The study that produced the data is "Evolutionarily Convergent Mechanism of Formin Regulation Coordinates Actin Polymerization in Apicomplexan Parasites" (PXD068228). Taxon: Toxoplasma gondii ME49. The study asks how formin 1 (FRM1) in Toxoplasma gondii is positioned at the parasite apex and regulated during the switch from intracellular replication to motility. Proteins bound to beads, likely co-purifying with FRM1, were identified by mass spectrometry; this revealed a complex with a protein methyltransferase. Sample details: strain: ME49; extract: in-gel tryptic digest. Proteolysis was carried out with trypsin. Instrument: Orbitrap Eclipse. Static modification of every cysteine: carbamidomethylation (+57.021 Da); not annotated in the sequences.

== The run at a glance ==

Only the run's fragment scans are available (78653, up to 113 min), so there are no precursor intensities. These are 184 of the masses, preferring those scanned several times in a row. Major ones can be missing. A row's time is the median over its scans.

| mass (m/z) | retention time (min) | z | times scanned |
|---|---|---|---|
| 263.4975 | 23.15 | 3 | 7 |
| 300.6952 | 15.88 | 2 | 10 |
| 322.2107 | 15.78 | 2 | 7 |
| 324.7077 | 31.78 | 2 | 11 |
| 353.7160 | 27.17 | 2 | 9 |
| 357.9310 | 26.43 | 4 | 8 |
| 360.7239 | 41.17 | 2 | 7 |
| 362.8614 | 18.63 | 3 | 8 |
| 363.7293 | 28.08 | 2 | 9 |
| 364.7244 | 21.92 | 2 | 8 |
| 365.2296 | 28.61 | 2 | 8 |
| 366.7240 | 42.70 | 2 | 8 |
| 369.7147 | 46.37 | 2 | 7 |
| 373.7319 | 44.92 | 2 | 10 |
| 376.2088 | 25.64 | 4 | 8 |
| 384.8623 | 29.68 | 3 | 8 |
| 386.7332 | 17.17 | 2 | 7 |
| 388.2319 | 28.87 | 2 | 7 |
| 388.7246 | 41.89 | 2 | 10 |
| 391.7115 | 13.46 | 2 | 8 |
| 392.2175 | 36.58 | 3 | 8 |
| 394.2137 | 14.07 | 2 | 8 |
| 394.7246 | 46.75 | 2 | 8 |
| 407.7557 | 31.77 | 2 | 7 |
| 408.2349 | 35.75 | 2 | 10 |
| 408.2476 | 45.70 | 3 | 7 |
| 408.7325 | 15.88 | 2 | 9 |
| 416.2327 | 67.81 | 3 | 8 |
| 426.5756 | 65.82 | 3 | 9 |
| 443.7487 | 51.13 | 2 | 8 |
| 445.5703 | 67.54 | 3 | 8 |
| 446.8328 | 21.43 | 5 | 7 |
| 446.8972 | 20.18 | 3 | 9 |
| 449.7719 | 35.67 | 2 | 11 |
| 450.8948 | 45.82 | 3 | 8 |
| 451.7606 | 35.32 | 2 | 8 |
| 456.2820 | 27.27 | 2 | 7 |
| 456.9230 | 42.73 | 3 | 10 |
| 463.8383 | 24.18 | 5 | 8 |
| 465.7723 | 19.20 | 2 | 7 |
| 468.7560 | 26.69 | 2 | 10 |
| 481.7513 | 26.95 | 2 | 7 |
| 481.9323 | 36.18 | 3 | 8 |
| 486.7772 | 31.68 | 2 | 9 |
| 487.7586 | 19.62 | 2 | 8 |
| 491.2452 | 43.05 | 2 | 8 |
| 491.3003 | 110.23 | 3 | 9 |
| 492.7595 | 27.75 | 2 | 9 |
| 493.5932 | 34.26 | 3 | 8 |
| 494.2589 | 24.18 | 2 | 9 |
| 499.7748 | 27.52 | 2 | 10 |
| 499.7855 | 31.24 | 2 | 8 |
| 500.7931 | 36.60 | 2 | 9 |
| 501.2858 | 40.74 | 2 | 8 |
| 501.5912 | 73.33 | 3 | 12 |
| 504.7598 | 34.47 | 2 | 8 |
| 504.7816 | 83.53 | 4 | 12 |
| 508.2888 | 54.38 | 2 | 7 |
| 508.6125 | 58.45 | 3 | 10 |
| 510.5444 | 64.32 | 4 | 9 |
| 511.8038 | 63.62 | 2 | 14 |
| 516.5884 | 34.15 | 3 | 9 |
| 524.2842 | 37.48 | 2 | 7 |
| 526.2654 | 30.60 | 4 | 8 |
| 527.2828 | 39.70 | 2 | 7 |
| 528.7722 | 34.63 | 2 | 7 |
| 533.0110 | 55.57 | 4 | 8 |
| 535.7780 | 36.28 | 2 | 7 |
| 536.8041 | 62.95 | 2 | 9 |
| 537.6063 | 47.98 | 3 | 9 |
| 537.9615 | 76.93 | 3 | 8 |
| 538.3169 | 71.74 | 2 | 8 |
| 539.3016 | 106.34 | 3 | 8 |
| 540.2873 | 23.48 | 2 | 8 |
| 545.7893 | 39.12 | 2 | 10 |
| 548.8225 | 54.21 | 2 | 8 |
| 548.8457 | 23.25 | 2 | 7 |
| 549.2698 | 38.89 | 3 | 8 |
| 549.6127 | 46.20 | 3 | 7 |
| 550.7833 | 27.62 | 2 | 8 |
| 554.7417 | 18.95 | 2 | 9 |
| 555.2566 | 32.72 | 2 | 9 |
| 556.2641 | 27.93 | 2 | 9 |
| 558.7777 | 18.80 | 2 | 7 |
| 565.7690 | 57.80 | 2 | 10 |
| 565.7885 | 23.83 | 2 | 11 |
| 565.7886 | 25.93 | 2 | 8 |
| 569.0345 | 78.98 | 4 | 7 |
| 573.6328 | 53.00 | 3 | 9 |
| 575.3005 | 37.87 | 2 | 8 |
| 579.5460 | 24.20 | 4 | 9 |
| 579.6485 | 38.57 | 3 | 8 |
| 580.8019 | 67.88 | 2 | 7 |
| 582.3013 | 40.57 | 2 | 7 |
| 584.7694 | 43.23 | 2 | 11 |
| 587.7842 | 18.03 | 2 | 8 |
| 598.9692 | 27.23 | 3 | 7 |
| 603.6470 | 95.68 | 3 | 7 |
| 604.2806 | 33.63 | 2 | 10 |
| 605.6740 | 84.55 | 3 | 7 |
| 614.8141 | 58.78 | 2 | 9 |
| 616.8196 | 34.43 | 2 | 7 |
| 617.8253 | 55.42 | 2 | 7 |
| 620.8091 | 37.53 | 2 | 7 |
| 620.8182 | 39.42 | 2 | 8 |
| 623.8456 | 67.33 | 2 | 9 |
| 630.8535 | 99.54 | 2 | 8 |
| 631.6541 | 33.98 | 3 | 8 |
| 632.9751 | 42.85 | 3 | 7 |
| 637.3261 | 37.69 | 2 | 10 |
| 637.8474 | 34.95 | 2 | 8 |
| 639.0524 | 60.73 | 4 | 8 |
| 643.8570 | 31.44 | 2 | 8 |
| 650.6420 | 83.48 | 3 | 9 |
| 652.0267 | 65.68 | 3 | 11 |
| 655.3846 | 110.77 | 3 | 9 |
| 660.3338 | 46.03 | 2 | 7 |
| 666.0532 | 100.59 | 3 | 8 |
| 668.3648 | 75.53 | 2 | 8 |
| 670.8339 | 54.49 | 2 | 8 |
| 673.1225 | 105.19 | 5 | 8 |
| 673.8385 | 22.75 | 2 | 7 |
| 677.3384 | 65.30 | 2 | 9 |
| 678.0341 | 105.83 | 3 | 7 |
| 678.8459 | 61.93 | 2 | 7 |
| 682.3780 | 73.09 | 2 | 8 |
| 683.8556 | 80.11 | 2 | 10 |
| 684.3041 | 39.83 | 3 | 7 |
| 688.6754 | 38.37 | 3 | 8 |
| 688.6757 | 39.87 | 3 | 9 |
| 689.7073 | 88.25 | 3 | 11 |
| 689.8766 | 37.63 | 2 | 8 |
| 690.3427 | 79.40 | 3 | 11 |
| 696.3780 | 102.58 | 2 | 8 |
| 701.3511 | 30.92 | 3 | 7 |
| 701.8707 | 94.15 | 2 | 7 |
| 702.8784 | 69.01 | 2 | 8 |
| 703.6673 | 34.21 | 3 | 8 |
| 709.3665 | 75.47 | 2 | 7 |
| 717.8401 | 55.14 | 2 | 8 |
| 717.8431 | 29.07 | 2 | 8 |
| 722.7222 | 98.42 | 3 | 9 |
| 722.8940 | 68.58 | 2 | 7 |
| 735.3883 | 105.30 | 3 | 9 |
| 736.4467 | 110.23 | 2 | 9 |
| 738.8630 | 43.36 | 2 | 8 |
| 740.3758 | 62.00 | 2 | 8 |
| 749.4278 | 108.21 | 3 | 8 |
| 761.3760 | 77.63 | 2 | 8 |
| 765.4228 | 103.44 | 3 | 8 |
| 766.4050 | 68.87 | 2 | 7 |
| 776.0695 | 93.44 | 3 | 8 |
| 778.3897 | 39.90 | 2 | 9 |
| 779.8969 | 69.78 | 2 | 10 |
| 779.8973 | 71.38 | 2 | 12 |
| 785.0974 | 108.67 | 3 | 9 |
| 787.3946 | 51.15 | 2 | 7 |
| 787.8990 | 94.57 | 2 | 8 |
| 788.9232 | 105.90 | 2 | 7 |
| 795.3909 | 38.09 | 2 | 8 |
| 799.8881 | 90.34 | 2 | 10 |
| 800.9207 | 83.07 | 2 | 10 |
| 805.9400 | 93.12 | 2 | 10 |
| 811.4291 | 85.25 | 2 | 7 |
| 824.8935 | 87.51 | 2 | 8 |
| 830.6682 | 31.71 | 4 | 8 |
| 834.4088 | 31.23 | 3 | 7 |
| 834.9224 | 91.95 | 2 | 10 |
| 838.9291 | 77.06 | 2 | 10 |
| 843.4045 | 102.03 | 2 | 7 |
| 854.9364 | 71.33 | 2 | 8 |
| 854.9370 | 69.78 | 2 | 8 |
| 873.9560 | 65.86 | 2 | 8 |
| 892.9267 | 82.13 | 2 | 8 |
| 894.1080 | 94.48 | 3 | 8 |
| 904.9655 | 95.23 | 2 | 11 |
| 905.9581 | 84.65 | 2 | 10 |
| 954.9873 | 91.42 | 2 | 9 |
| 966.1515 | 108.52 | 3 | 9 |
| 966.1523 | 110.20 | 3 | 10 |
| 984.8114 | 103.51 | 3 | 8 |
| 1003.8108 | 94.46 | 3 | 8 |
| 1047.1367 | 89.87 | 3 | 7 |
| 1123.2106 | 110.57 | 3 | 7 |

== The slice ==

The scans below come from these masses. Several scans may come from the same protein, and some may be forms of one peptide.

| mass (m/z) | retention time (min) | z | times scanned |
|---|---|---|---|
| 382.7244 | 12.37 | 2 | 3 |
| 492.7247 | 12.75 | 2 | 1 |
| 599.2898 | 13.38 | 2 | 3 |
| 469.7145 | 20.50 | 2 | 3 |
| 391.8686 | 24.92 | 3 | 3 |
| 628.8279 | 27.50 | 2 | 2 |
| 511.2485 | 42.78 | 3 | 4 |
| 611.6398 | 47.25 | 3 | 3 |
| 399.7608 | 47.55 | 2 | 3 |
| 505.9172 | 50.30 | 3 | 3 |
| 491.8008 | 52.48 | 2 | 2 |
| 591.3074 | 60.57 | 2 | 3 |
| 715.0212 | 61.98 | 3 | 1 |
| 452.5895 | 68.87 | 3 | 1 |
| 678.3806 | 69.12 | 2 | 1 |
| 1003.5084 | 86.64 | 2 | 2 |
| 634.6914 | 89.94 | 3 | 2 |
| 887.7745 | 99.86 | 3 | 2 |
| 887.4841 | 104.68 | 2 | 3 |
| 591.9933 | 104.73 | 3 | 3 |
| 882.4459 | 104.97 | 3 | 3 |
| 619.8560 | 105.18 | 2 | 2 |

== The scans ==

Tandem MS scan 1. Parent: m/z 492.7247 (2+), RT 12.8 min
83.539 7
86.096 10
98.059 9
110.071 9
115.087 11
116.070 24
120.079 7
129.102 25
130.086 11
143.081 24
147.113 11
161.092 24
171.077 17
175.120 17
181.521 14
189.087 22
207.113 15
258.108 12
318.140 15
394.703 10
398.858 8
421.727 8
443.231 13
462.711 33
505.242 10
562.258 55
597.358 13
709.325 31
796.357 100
Identified fragments:
ion	m/z
Imm-F	120.079
a2	161.092
b2-H2O	171.077
y1	175.120
b2	189.087
b3-H2O	258.108
y5	562.258
y6	709.325
y7	796.357
Peptide: STSFGNSER (confidence 0.95)

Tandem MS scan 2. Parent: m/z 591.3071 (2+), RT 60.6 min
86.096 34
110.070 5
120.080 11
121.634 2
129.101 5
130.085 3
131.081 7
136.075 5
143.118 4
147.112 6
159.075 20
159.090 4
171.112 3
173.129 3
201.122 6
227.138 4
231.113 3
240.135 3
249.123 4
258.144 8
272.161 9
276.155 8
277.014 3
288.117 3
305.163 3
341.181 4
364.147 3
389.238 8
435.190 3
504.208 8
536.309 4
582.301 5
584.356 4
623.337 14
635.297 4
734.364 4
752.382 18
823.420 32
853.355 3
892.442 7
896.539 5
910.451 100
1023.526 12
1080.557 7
Identified fragments:
ion	m/z
Imm-L/I	86.096
Imm-F	120.080
y1-H2O	129.101
y1-NH3	130.085
a2	131.081
internal-GL-CO	143.118
y1	147.112
b2	159.075
internal-GL	171.112
internal-LS-CO	173.129
internal-LS	201.122
y2-H2O	258.144
b3	272.161
y2	276.155
internal-SAE	288.117
b4-H2O	341.181
internal-ESF	364.147
y3	389.238
internal-AESF	435.190
y4	536.309
p-H2O(2+)	582.301
y5	623.337
y6-H2O	734.364
y6	752.382
y7	823.420
y8-H2O	892.442
y8	910.451
y9	1023.526
y10	1080.557
Peptide: TGLSAESFIEK (confidence 0.99)

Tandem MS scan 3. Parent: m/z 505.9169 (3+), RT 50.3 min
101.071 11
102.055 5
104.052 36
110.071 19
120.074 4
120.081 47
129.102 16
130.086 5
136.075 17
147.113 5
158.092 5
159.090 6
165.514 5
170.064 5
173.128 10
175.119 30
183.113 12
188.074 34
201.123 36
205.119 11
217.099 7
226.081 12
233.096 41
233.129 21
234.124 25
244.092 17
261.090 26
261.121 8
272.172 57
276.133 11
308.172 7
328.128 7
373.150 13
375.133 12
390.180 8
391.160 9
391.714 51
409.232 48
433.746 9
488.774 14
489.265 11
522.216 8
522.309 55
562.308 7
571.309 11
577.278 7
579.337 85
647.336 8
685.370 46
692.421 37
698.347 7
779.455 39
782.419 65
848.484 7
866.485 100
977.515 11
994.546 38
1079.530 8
Identified fragments:
ion	m/z
Imm-Q	101.071
Imm-E	102.055
Imm-M	104.052
Imm-H	110.071
Imm-F	120.081
y1-NH3	158.092
internal-SL-CO	173.128
y1	175.119
internal-SL-H2O	183.113
internal-SL	201.123
y3(2+)	205.119
internal-EN-H2O	226.081
a2	233.096
internal-EN	244.092
b2	261.090
y2	272.172
internal-FQ	276.133
internal-GIH	308.172
internal-ENF-H2O	373.150
b3	375.133
internal-NFQ	390.180
internal-ENF	391.160
y3	409.232
y8(2+)	433.746
y9-H2O(2+)	488.774
y9-NH3(2+)	489.265
y5-NH3	562.308
y10(2+)	571.309
y5	579.337
y6	692.421
y7	779.455
y8	866.485
y9-NH3	977.515
y9	994.546
Peptide: MENFQSSLGIHPR (confidence 0.99)

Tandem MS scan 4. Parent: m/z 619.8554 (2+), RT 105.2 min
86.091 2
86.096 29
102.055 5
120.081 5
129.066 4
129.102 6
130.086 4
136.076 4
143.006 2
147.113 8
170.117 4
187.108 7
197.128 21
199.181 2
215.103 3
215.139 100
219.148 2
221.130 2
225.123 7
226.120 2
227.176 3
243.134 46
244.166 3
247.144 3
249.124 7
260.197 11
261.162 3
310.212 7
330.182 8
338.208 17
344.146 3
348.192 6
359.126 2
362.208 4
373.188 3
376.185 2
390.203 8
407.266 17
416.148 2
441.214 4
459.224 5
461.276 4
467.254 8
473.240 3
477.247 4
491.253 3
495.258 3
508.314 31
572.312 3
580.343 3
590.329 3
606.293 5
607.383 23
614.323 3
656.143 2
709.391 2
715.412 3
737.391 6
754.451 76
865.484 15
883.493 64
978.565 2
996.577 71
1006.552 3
Identified fragments:
ion	m/z
Imm-L/I	86.096
a1	102.055
Imm-F	120.081
y1-H2O	129.102
y1-NH3	130.086
y1	147.113
internal-IL-CO	199.181
a2	215.139
internal-FV-CO	219.148
internal-TF-CO	221.130
b2-H2O	225.123
internal-IL	227.176
b2	243.134
internal-FV	247.144
internal-TF	249.124
y2	260.197
internal-FL	261.162
internal-FVT-H2O	330.182
b3-H2O	338.208
internal-FVT	348.192
internal-TFL	362.208
internal-EFV	376.185
internal-LEF	390.203
y3	407.266
internal-VTFL	461.276
b4-H2O	467.254
internal-FVTF	495.258
y4	508.314
y5	607.383
b5-H2O	614.323
y6	754.451
y7-H2O	865.484
y7	883.493
y8-H2O	978.565
y8	996.577
Peptide: EILEFVTFLK (confidence 0.99)

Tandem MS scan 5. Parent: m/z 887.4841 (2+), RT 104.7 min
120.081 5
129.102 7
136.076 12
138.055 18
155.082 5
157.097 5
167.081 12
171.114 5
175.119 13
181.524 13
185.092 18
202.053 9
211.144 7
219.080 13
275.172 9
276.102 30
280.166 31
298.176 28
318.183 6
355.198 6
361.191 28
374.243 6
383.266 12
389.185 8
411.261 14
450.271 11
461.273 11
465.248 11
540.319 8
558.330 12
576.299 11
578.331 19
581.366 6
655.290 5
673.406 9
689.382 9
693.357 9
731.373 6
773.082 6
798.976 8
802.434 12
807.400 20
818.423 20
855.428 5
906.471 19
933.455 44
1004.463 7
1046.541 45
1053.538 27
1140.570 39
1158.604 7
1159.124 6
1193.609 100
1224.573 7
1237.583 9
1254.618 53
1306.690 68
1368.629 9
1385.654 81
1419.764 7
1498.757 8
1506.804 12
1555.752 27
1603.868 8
Identified fragments:
ion	m/z
Imm-F	120.081
y1-H2O	129.102
b2	171.114
y3	275.172
internal-PSI-H2O	280.166
internal-PSI	298.176
b4	355.198
y4	374.243
internal-PSII	411.261
b5-H2O	450.271
y5	461.273
internal-PSIIF	558.330
y6	576.299
b6	581.366
y7	689.382
y15(2+)	802.434
y8	818.423
y9	933.455
y10	1046.541
y11	1193.609
y12	1306.690
y13	1419.764
y14	1506.804
y15	1603.868
Peptide: VAPSIIFIDEIDSVGAK (confidence 0.99)

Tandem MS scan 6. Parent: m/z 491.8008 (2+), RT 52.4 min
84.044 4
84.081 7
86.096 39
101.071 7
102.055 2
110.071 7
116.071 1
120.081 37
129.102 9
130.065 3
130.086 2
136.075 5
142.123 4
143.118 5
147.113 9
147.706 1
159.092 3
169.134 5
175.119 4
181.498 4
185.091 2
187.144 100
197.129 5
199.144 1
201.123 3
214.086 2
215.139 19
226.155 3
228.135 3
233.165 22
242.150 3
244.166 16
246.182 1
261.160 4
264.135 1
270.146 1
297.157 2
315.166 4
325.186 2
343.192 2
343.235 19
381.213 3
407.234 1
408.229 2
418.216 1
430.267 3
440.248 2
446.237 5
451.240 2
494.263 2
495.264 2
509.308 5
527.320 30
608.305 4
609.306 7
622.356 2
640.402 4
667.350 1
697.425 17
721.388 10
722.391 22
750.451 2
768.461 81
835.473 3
Identified fragments:
ion	m/z
Imm-K-NH3	84.081
Imm-L/I	86.096
y1-H2O	129.102
y1-NH3	130.086
y1	147.113
internal-PS	185.091
a2	187.144
b2-H2O	197.129
b2	215.139
internal-IAG	242.150
y2	246.182
b4-H2O	325.186
y3	343.235
internal-PSPV	381.213
y4	430.267
y5-H2O	509.308
y5	527.320
b7-H2O	622.356
y6	640.402
y7	697.425
y8-H2O	750.451
y8	768.461
Peptide: TIAGLPSPVK (confidence 0.99)

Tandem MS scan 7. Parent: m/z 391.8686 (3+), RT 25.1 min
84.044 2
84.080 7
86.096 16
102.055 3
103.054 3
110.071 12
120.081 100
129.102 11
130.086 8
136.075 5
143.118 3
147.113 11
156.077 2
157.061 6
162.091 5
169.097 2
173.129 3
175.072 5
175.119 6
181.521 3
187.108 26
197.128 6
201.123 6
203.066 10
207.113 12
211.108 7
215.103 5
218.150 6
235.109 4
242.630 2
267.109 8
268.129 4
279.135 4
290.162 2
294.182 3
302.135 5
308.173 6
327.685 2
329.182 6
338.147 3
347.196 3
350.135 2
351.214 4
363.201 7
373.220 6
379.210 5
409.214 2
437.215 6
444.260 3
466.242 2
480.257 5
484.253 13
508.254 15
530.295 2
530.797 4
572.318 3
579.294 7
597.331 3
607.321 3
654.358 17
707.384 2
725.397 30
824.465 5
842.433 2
Identified fragments:
ion	m/z
Imm-E-H2O	84.044
Imm-K-NH3	84.080
Imm-L/I	86.096
Imm-E	102.055
Imm-H	110.071
Imm-F	120.081
y1-H2O	129.102
y1-NH3	130.086
y1	147.113
internal-SD-CO	175.072
internal-DV-CO	187.108
y2-NH3	201.123
internal-SD	203.066
a2	207.113
internal-DV	215.103
y2	218.150
b2	235.109
y4(2+)	242.630
internal-HE	267.109
internal-SDV	302.135
internal-GLH	308.173
y6(2+)	327.685
y3-H2O	329.182
internal-HEA	338.147
y3	347.196
b3	350.135
y7(2+)	363.201
internal-AGLH	379.210
internal-GLHE	437.215
y4-H2O	466.242
y4	484.253
y5	597.331
y6	654.358
y7-H2O	707.384
y7	725.397
y8	824.465
Peptide: FSDVAGLHEAK (confidence 0.99)

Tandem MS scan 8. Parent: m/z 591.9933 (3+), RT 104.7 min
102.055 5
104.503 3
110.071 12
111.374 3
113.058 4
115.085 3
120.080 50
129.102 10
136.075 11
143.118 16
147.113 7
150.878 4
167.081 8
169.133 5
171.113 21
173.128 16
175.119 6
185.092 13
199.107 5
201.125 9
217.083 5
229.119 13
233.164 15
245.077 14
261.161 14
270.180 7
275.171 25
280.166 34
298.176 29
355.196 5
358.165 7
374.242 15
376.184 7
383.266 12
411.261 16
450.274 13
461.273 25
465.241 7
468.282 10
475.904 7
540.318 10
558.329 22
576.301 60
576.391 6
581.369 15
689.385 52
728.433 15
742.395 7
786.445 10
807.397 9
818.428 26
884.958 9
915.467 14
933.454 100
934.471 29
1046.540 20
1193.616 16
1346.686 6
Same neutral mass as scan 5, in a different charge state and at about the same time. Recurring here: that scan's y4, y5, y6, y7, y8, y9, y10 and y11.
Identified fragments:
ion	m/z
Imm-E	102.055
Imm-F	120.080
y1-H2O	129.102
a2	143.118
y1	147.113
internal-PS-H2O	167.081
b2	171.113
internal-PS	185.092
y2-NH3	201.125
internal-DE-CO	217.083
internal-ID	229.119
internal-IF-CO	233.164
internal-DE	245.077
internal-IF	261.161
y3	275.171
internal-PSI-H2O	280.166
internal-PSI	298.176
b4	355.196
internal-IDE	358.165
y4	374.242
internal-PSII	411.261
b5-H2O	450.274
y5	461.273
b5	468.282
internal-PSIIF	558.329
y6	576.301
b6	581.369
y7	689.385
b7	728.433
y8	818.428
y9	933.454
y10	1046.540
y11	1193.616
Peptide: VAPSIIFIDEIDSVGAK (confidence 0.99)

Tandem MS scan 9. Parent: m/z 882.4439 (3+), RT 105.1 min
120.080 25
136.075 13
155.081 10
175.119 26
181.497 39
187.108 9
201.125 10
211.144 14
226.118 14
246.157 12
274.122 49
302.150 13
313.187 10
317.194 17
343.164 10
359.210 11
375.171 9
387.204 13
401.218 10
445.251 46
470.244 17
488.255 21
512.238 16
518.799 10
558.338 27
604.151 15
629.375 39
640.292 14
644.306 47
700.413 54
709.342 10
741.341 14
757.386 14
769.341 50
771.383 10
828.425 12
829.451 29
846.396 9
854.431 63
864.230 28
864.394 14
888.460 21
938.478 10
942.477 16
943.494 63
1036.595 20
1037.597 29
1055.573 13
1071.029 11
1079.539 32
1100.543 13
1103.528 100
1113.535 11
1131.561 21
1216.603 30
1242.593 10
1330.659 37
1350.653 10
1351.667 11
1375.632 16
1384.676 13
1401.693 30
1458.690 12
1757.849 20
Identified fragments:
ion	m/z
Imm-F	120.080
internal-PG	155.081
y1	175.119
y2	246.157
b3	274.122
internal-PGF	302.150
internal-AIQ	313.187
y3	317.194
internal-VGAD	343.164
a4	359.210
b4	387.204
internal-PGFV	401.218
y4	445.251
b5-H2O	470.244
b5	488.255
y5	558.338
y6	629.375
y7	700.413
b8-H2O	771.383
y8	829.451
b9	888.460
y9	943.494
y21-NH3(2+)	1071.029
y21(2+)	1079.539
y10	1103.528
b12-H2O	1113.535
b12	1131.561
y11	1216.603
y12	1330.659
y13-NH3	1384.676
y13	1401.693
y17	1757.849
Peptide: MAALTPGFVGADIANLCNEAAIQAAR (confidence 0.99)

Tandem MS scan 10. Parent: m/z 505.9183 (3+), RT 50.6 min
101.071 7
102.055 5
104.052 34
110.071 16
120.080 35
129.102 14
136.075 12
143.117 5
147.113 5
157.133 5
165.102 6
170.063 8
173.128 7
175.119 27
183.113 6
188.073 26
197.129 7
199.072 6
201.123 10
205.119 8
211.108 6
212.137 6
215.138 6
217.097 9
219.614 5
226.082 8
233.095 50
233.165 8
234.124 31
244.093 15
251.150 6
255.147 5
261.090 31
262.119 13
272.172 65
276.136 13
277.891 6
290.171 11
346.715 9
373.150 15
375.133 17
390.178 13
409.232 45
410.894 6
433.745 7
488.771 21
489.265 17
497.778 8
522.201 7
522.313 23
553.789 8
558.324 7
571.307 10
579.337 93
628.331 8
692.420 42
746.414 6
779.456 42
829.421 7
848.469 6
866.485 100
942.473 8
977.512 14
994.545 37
The same precursor as scan 3 and at about the same time. Shared peaks include that scan's y3(2+), y5, y6, y7, y8, y8(2+), y9 and y10(2+).
Identified fragments:
ion	m/z
Imm-Q	101.071
Imm-E	102.055
Imm-M	104.052
Imm-H	110.071
Imm-F	120.080
internal-SL-CO	173.128
y1	175.119
internal-SL-H2O	183.113
internal-SL	201.123
y3(2+)	205.119
internal-EN-H2O	226.082
a2	233.095
internal-NF-CO	234.124
internal-EN	244.093
internal-IH	251.150
y2-NH3	255.147
b2	261.090
internal-NF	262.119
y2	272.172
internal-FQ	276.136
y5(2+)	290.171
y6(2+)	346.715
b3	375.133
internal-NFQ	390.178
y3	409.232
y8(2+)	433.745
y9-H2O(2+)	488.771
y9-NH3(2+)	489.265
y9(2+)	497.778
b4	522.201
y4	522.313
y10(2+)	571.307
y5	579.337
y11(2+)	628.331
y6	692.420
y7	779.456
y8-H2O	848.469
y8	866.485
y9-NH3	977.512
y9	994.545
Peptide: MENFQSSLGIHPR (confidence 0.99)

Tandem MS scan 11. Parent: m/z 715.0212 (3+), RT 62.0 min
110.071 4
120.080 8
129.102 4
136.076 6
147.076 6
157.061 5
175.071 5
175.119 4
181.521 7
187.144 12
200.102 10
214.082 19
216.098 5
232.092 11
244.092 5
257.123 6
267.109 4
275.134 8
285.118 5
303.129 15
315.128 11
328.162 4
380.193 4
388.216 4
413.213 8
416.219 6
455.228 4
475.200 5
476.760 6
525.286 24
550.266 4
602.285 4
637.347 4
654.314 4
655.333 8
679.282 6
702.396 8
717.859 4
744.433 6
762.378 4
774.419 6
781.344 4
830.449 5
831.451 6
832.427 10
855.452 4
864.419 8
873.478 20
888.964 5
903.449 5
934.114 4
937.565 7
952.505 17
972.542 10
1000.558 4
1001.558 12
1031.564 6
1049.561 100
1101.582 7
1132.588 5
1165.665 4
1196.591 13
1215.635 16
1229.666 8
Identified fragments:
ion	m/z
Imm-H	110.071
Imm-F	120.080
y1-H2O	129.102
a2	147.076
b2-H2O	157.061
b2	175.071
internal-AQ	200.102
b3-H2O	214.082
internal-SGA	216.098
b3	232.092
internal-QQ	257.123
internal-HE	267.109
a4	275.134
b4-H2O	285.118
b4	303.129
internal-AQQ	328.162
internal-ELH	380.193
a5	388.216
y3	413.213
b5	416.219
b6-H2O	455.228
y8(2+)	476.760
y9(2+)	525.286
b7-H2O	602.285
y11-NH3(2+)	654.314
y5	655.333
y12-H2O(2+)	717.859
y13(2+)	762.378
y15-CH4SO(2+)	832.427
y7	855.452
y15(2+)	864.419
y8	952.505
y9	1049.561
y10	1196.591
Peptide: SSGALGFAQQM(ox)PPTVELHEK (confidence 0.99)

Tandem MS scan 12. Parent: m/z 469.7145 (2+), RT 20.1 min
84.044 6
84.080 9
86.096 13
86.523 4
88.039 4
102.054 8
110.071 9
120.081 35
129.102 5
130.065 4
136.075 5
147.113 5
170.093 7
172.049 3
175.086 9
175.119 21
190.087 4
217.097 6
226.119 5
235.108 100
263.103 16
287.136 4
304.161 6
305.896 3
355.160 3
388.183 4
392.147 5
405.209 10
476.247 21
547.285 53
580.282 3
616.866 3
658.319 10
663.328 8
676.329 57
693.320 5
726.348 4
Identified fragments:
ion	m/z
Imm-E-H2O	84.044
a1	88.039
Imm-E	102.054
Imm-F	120.081
y1	175.119
a2	235.108
b2	263.103
y2-NH3	287.136
y2	304.161
y3-NH3	388.183
b3	392.147
y3	405.209
y4	476.247
y5	547.285
y6-H2O	658.319
y6	676.329
Peptide: DFEAATER (confidence 0.99)

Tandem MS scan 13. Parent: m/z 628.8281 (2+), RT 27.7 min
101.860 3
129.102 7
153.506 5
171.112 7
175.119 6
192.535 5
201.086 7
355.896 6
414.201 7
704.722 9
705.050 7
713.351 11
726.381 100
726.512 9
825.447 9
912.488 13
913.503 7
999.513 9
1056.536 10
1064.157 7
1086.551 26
Identified fragments:
ion	m/z
b2	171.112
y1	175.119
b5-H2O	414.201
y6	726.381
y7	825.447
y8	912.488
y9	999.513
y10	1086.551
Peptide: VASSSVPPEVER (confidence 0.99)

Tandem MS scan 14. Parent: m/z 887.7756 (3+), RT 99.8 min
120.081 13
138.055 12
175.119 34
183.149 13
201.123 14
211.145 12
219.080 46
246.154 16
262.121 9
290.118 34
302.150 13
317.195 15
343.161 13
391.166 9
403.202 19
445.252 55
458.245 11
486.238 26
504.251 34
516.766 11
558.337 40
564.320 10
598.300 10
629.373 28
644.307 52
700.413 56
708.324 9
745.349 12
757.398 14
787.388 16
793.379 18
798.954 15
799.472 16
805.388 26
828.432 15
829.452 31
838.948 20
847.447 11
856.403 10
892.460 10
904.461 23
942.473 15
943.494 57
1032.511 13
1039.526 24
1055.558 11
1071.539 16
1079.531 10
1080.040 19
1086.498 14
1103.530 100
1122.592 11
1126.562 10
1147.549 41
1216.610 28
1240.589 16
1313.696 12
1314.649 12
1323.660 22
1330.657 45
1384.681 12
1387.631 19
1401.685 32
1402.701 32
Compared with scan 9, this peptide measures about 16.00 Da heavier. The peaks in common include scan 9's y7, y8, y9, y10, y11, y12, y13 and y21(2+). Moved by the same mass: scan 9's b3 to 290.118, b4 to 403.202, b5 to 504.251, b9 to 904.461, b12 to 1147.549.
Identified fragments:
ion	m/z
Imm-F	120.081
y1	175.119
b2	219.080
y2	246.154
a3	262.121
b3	290.118
internal-PGF	302.150
y3	317.195
internal-VGAD	343.161
b4	403.202
y4	445.252
b5-H2O	486.238
b5	504.251
y5	558.337
y6	629.373
y7	700.413
b8-H2O	787.388
b8	805.388
y8	829.452
b9	904.461
y9	943.494
b11	1032.511
y21(2+)	1079.531
y21(2+)+i	1080.040
y10-NH3	1086.498
y10	1103.530
b12	1147.549
y11	1216.610
y12	1330.657
y13-NH3	1384.681
y13	1401.685
y13+i	1402.701
Peptide: M(ox)AALTPGFVGADIANLCNEAAIQAAR (confidence 0.99)

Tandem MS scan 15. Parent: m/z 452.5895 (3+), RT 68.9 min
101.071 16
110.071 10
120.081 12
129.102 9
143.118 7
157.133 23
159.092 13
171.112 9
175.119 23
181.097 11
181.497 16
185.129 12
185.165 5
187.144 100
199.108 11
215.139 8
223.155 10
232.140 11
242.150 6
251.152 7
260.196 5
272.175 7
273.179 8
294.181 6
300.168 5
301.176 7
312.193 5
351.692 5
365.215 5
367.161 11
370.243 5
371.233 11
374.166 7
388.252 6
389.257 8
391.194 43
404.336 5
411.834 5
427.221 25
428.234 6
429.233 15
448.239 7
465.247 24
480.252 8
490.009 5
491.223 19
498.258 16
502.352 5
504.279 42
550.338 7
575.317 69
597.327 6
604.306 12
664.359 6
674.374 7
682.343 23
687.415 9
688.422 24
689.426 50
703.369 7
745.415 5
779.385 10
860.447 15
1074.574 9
Identified fragments:
ion	m/z
a2	157.133
y1	175.119
b2	185.129
internal-AVA	242.150
internal-PTI-H2O	294.181
internal-PTI	312.193
b4-H2O	365.215
y3-NH3	374.166
y3	391.194
internal-PTID	427.221
internal-PTIDA	498.258
y4	504.279
y5	575.317
internal-PTIDAV	597.327
b7-H2O	664.359
y6	674.374
y7	745.415
y8	860.447
y10	1074.574
Peptide: LAPTIDAVALSER (confidence 0.99)

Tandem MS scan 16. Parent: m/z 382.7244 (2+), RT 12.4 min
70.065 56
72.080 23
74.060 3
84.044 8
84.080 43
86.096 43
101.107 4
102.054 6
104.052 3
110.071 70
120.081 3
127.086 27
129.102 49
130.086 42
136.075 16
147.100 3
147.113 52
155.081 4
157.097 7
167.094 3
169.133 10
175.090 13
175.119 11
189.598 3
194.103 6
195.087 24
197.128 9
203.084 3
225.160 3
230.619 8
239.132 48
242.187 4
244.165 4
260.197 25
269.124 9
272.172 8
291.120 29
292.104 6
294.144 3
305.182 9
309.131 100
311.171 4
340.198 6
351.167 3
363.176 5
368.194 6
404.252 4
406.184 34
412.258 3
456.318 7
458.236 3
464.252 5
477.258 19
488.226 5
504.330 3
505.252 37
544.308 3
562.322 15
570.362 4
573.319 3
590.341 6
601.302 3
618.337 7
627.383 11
Identified fragments:
ion	m/z
Imm-P	70.065
Imm-V	72.080
Imm-K-NH3	84.080
Imm-L/I	86.096
Imm-K	101.107
Imm-H	110.071
y1-H2O	129.102
y1-NH3	130.086
y1	147.113
a2	167.094
internal-PV-CO	169.133
b2	195.087
internal-PV	197.128
y2-H2O	242.187
y2	260.197
internal-GNP	269.124
b3-H2O	291.120
b3-NH3	292.104
b3	309.131
internal-NPV	311.171
internal-GNPV	368.194
b4	406.184
y4	456.318
a5	477.258
b5-NH3	488.226
b5	505.252
y5	570.362
a6	590.341
b6	618.337
y6	627.383
Peptide: HGNPVLK (confidence 0.99)

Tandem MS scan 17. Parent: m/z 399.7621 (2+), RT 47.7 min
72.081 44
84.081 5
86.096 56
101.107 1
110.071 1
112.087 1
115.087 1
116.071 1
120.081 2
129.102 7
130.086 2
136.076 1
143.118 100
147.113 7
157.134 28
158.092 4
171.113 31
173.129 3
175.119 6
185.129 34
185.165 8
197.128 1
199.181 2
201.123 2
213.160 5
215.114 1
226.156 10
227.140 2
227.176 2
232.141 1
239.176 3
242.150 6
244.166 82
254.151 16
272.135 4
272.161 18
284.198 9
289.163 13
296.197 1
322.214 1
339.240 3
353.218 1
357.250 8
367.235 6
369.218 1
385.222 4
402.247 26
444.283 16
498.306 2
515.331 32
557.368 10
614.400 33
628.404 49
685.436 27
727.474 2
Identified fragments:
ion	m/z
Imm-V	72.081
Imm-L/I	86.096
Imm-R-NH3	112.087
internal-AV-CO	143.118
a2	157.134
y1-NH3	158.092
internal-AV	171.113
y1	175.119
b2	185.129
internal-VL-CO	185.165
internal-LL-CO	199.181
internal-VL	213.160
y2-NH3	215.114
internal-LL	227.176
y2	232.141
y3-NH3	272.135
b3	284.198
y3	289.163
y4-NH3	385.222
y4	402.247
y5-NH3	498.306
y5	515.331
y6	614.400
y7	685.436
Peptide: IAVLLGGR (confidence 0.99)

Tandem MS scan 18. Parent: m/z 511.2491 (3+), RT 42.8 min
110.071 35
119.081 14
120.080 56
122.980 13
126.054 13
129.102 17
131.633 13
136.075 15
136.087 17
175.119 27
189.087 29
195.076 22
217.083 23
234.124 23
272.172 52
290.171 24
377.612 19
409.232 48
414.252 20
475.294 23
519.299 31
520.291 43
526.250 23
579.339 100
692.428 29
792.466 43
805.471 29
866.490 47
Relative to scan 10, the neutral mass is about 15.99 Da heavier. The peaks in common include that scan's y1, y2, y3, y5, y5(2+), y6 and y8.
Identified fragments:
ion	m/z
Imm-H	110.071
Imm-F	120.080
y1	175.119
y2	272.172
y5(2+)	290.171
y3	409.232
y5	579.339
y6	692.428
y8	866.490
Peptide: M(ox)ENFQSSLGIHPR (confidence 0.99)

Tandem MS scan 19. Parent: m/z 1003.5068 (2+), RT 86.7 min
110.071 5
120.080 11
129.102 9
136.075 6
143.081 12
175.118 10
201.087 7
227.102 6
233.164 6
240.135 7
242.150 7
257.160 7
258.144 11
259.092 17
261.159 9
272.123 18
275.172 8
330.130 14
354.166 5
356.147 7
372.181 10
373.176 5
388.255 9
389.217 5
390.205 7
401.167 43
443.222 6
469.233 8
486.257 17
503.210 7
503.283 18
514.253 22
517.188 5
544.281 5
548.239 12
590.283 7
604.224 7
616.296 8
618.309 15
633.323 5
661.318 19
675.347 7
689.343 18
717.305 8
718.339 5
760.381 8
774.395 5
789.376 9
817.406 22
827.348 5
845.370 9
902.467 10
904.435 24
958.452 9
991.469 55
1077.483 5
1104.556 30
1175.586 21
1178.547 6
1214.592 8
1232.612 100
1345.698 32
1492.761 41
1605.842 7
Identified fragments:
ion	m/z
Imm-F	120.080
y1-H2O	129.102
b2	143.081
internal-AE	201.087
internal-IF-CO	233.164
internal-IQ	242.150
y2-H2O	257.160
y2-NH3	258.144
internal-EE	259.092
internal-IF	261.159
b3	272.123
y2	275.172
internal-AEE	330.130
y3	388.255
internal-FIGA	389.217
internal-EIF	390.205
b4	401.167
y4-NH3	486.257
y4	503.283
b5	514.253
y5	618.309
a6	633.323
b6	661.318
y6	689.343
y7	760.381
b7	774.395
y8	817.406
b9	902.467
y9	904.435
y10	991.469
y11	1104.556
y12	1175.586
y13-H2O	1214.592
y13	1232.612
y14	1345.698
y15	1492.761
y16	1605.842
Peptide: AAEEIFIGAISSGAADDIQK (confidence 0.99)

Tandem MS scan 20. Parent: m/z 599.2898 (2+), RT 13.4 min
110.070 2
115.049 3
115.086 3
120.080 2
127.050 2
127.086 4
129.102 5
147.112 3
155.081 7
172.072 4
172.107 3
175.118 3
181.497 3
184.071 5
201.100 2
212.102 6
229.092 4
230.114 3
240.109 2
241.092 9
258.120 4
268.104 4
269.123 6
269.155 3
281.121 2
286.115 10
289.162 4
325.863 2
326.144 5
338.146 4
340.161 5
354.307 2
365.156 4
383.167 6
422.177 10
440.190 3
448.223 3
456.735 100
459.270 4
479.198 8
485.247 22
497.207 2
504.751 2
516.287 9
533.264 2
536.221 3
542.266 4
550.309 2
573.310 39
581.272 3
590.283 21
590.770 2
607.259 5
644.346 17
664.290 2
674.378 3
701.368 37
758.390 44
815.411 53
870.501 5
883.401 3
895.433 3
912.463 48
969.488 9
Identified fragments:
ion	m/z
b2	115.049
internal-GP-CO	127.086
internal-GP	155.081
b3	172.072
y1	175.118
a4	201.100
internal-GGP	212.102
b4	229.092
a5	258.120
b5-H2O	268.104
internal-GGGP	269.123
b5	286.115
y2	289.162
internal-PGGGA	340.161
b6-H2O	365.156
b6	383.167
b7-H2O	422.177
b7	440.190
y11-NH3(2+)	448.223
y11(2+)	456.735
y4	459.270
b8-H2O	479.198
y12(2+)	485.247
b8	497.207
y5	516.287
b9-H2O	536.221
y14(2+)	542.266
y6	573.310
p-H2O(2+)	590.283
p-NH3(2+)	590.770
b10-H2O	607.259
y7	644.346
y8	701.368
y9	758.390
y10	815.411
y11-NH3	895.433
y11	912.463
y12	969.488
Peptide: GGGGGPGGGAGGGLNR (confidence 0.99)

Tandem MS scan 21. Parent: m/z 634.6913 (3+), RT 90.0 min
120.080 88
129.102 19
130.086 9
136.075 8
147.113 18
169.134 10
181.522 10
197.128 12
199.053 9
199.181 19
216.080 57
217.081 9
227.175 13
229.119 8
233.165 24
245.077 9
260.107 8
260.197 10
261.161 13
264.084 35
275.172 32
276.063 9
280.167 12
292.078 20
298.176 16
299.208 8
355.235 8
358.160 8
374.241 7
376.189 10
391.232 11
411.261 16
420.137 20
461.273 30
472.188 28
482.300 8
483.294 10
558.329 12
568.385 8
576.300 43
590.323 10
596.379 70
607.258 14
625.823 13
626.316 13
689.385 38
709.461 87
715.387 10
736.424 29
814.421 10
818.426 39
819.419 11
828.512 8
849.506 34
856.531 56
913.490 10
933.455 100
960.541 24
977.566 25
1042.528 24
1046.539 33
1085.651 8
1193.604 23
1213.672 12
Against scan 8, the neutral mass is about 128.09 Da heavier. Recurring here: that scan's y4, y5, y6, y7, y8, y9, y10 and y11. Shifted by that mass: scan 8's b2 to 299.208 (b3 here), b4 to 483.294 (b5 here), b5 to 596.379 (b6 here), b6 to 709.461 (b7 here), b7 to 856.531 (b8 here).
Identified fragments:
ion	m/z
Imm-F	120.080
y1-H2O	129.102
y1-NH3	130.086
y1	147.113
internal-II-CO	199.181
internal-DE-CO	217.081
internal-II	227.175
internal-ID	229.119
internal-IF-CO	233.165
internal-DE	245.077
internal-IF	261.161
y3	275.172
internal-PSI-H2O	280.167
internal-PSI	298.176
b3	299.208
b7(2+)	355.235
internal-IDE	358.160
y4	374.241
internal-FID	376.189
internal-PSII	411.261
y5	461.273
b5	483.294
internal-PSIIF	558.329
a6	568.385
y6	576.300
b6	596.379
y7	689.385
b7	709.461
y8	818.426
b8	856.531
y9	933.455
y10	1046.539
y11	1193.604
Peptide: KVAPSIIFIDEIDSVGAK (confidence 0.99)

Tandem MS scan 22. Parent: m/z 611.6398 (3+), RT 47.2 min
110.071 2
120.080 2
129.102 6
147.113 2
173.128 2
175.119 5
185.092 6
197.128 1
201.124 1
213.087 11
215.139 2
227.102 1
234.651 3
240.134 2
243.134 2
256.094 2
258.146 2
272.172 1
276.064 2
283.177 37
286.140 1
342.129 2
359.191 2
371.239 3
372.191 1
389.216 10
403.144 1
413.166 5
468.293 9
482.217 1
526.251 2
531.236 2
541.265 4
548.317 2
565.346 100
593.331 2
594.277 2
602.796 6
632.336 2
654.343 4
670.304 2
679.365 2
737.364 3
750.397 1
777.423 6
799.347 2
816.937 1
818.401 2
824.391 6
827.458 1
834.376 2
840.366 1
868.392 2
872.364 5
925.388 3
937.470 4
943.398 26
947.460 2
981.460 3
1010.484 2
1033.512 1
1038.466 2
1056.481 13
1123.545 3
Identified fragments:
ion	m/z
y1	175.119
internal-PD-CO	185.092
internal-PV	197.128
internal-PD	213.087
internal-PE	227.102
y4(2+)	234.651
internal-EK-H2O	240.134
b3-H2O	256.094
internal-EK	258.146
y5(2+)	283.177
internal-PED	342.129
y3	371.239
y7(2+)	389.216
b4	403.144
internal-PEDA	413.166
y4	468.293
internal-PEDAI	526.251
b5	531.236
y5-NH3	548.317
y5	565.346
y7	777.423
b8	872.364
b9-H2O	925.388
b9	943.398
b10-H2O	1038.466
b10	1056.481
Peptide: GSEEKPEDAIPDPPPVR (confidence 0.99)

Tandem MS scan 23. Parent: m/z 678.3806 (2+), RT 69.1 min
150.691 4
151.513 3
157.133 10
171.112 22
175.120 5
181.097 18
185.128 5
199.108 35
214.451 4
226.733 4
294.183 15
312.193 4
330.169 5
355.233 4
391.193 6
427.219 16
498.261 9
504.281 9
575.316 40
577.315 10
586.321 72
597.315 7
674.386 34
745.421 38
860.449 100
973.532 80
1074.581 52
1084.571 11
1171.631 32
The same neutral mass as scan 15, at another charge and at about the same time. The peaks in common include that scan's y1, y3, y4, y5, y6, y7, y8 and y10.
Identified fragments:
ion	m/z
a2	157.133
internal-AV	171.112
y1	175.120
internal-PT-H2O	181.097
b2	185.128
internal-PT	199.108
internal-PTI-H2O	294.183
internal-PTI	312.193
internal-TID	330.169
internal-AVAL	355.233
y3	391.193
internal-PTID	427.219
y4	504.281
y5	575.316
y11-H2O(2+)	577.315
y11(2+)	586.321
y6	674.386
y7	745.421
y8	860.449
y9	973.532
y10	1074.581
y11	1171.631
Peptide: LAPTIDAVALSER (confidence 0.99)

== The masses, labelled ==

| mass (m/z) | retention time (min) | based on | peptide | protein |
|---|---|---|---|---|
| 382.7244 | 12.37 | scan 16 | HGNPVLK | ATP-dependent metallopeptidase HflB subfamily protein (S8F993) |
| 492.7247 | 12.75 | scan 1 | STSFGNSER | ATP-dependent metallopeptidase HflB subfamily protein (S8F993) |
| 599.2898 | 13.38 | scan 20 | GGGGGPGGGAGGGLNR | ATP-dependent metallopeptidase HflB subfamily protein (S8F993) |
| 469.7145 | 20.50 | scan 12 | DFEAATER | ATP-dependent metallopeptidase HflB subfamily protein (S8F993) |
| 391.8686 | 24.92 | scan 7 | FSDVAGLHEAK | ATP-dependent metallopeptidase HflB subfamily protein (S8F993) |
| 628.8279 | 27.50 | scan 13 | VASSSVPPEVER | ATP-dependent metallopeptidase HflB subfamily protein (S8F993) |
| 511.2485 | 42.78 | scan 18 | M(ox)ENFQSSLGIHPR | ATP-dependent metallopeptidase HflB subfamily protein (S8F993) |
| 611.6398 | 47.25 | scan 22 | GSEEKPEDAIPDPPPVR | ATP-dependent metallopeptidase HflB subfamily protein (S8F993) |
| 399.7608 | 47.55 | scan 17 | IAVLLGGR | ATP-dependent metallopeptidase HflB subfamily protein (S8F993) |
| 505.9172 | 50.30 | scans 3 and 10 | MENFQSSLGIHPR | ATP-dependent metallopeptidase HflB subfamily protein (S8F993) |
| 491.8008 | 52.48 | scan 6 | TIAGLPSPVK | ATP-dependent metallopeptidase HflB subfamily protein (S8F993) |
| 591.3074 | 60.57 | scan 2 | TGLSAESFIEK | ATP-dependent metallopeptidase HflB subfamily protein (S8F993) |
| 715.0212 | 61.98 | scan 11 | SSGALGFAQQM(ox)PPTVELHEK | ATP-dependent metallopeptidase HflB subfamily protein (S8F993) |
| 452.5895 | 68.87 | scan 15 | LAPTIDAVALSER | ATP-dependent metallopeptidase HflB subfamily protein (S8F993) |
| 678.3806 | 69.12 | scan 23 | LAPTIDAVALSER | ATP-dependent metallopeptidase HflB subfamily protein (S8F993) |
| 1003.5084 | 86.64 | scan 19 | AAEEIFIGAISSGAADDIQK | ATP-dependent metallopeptidase HflB subfamily protein (S8F993) |
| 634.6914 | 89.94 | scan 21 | KVAPSIIFIDEIDSVGAK | ATP-dependent metallopeptidase HflB subfamily protein (S8F993) |
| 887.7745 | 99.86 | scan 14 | M(ox)AALTPGFVGADIANLCNEAAIQAAR | ATP-dependent metallopeptidase HflB subfamily protein (S8F993) |
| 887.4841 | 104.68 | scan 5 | VAPSIIFIDEIDSVGAK | ATP-dependent metallopeptidase HflB subfamily protein (S8F993) |
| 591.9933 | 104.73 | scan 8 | VAPSIIFIDEIDSVGAK | ATP-dependent metallopeptidase HflB subfamily protein (S8F993) |
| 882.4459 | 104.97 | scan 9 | MAALTPGFVGADIANLCNEAAIQAAR | ATP-dependent metallopeptidase HflB subfamily protein (S8F993) |
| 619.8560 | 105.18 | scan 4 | EILEFVTFLK | ATP-dependent metallopeptidase HflB subfamily protein (S8F993) |

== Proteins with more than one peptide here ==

- Scans 1, 2, 3, 4, 5, 6, 7, 8, 9, 10, 11, 12, 13, 14, 15, 16, 17, 18, 19, 20, 21, 22 and 23: 18 peptides of ATP-dependent metallopeptidase HflB subfamily protein (TGME49_202630, S8F993). These scans cover residues 355-371, 508-519, 538-561, 605-620, 641-651, 653-662, 732-749, 751-759, 828-866, 877-894, 921-927, 934-953 and 960-987 of its 1188 residues.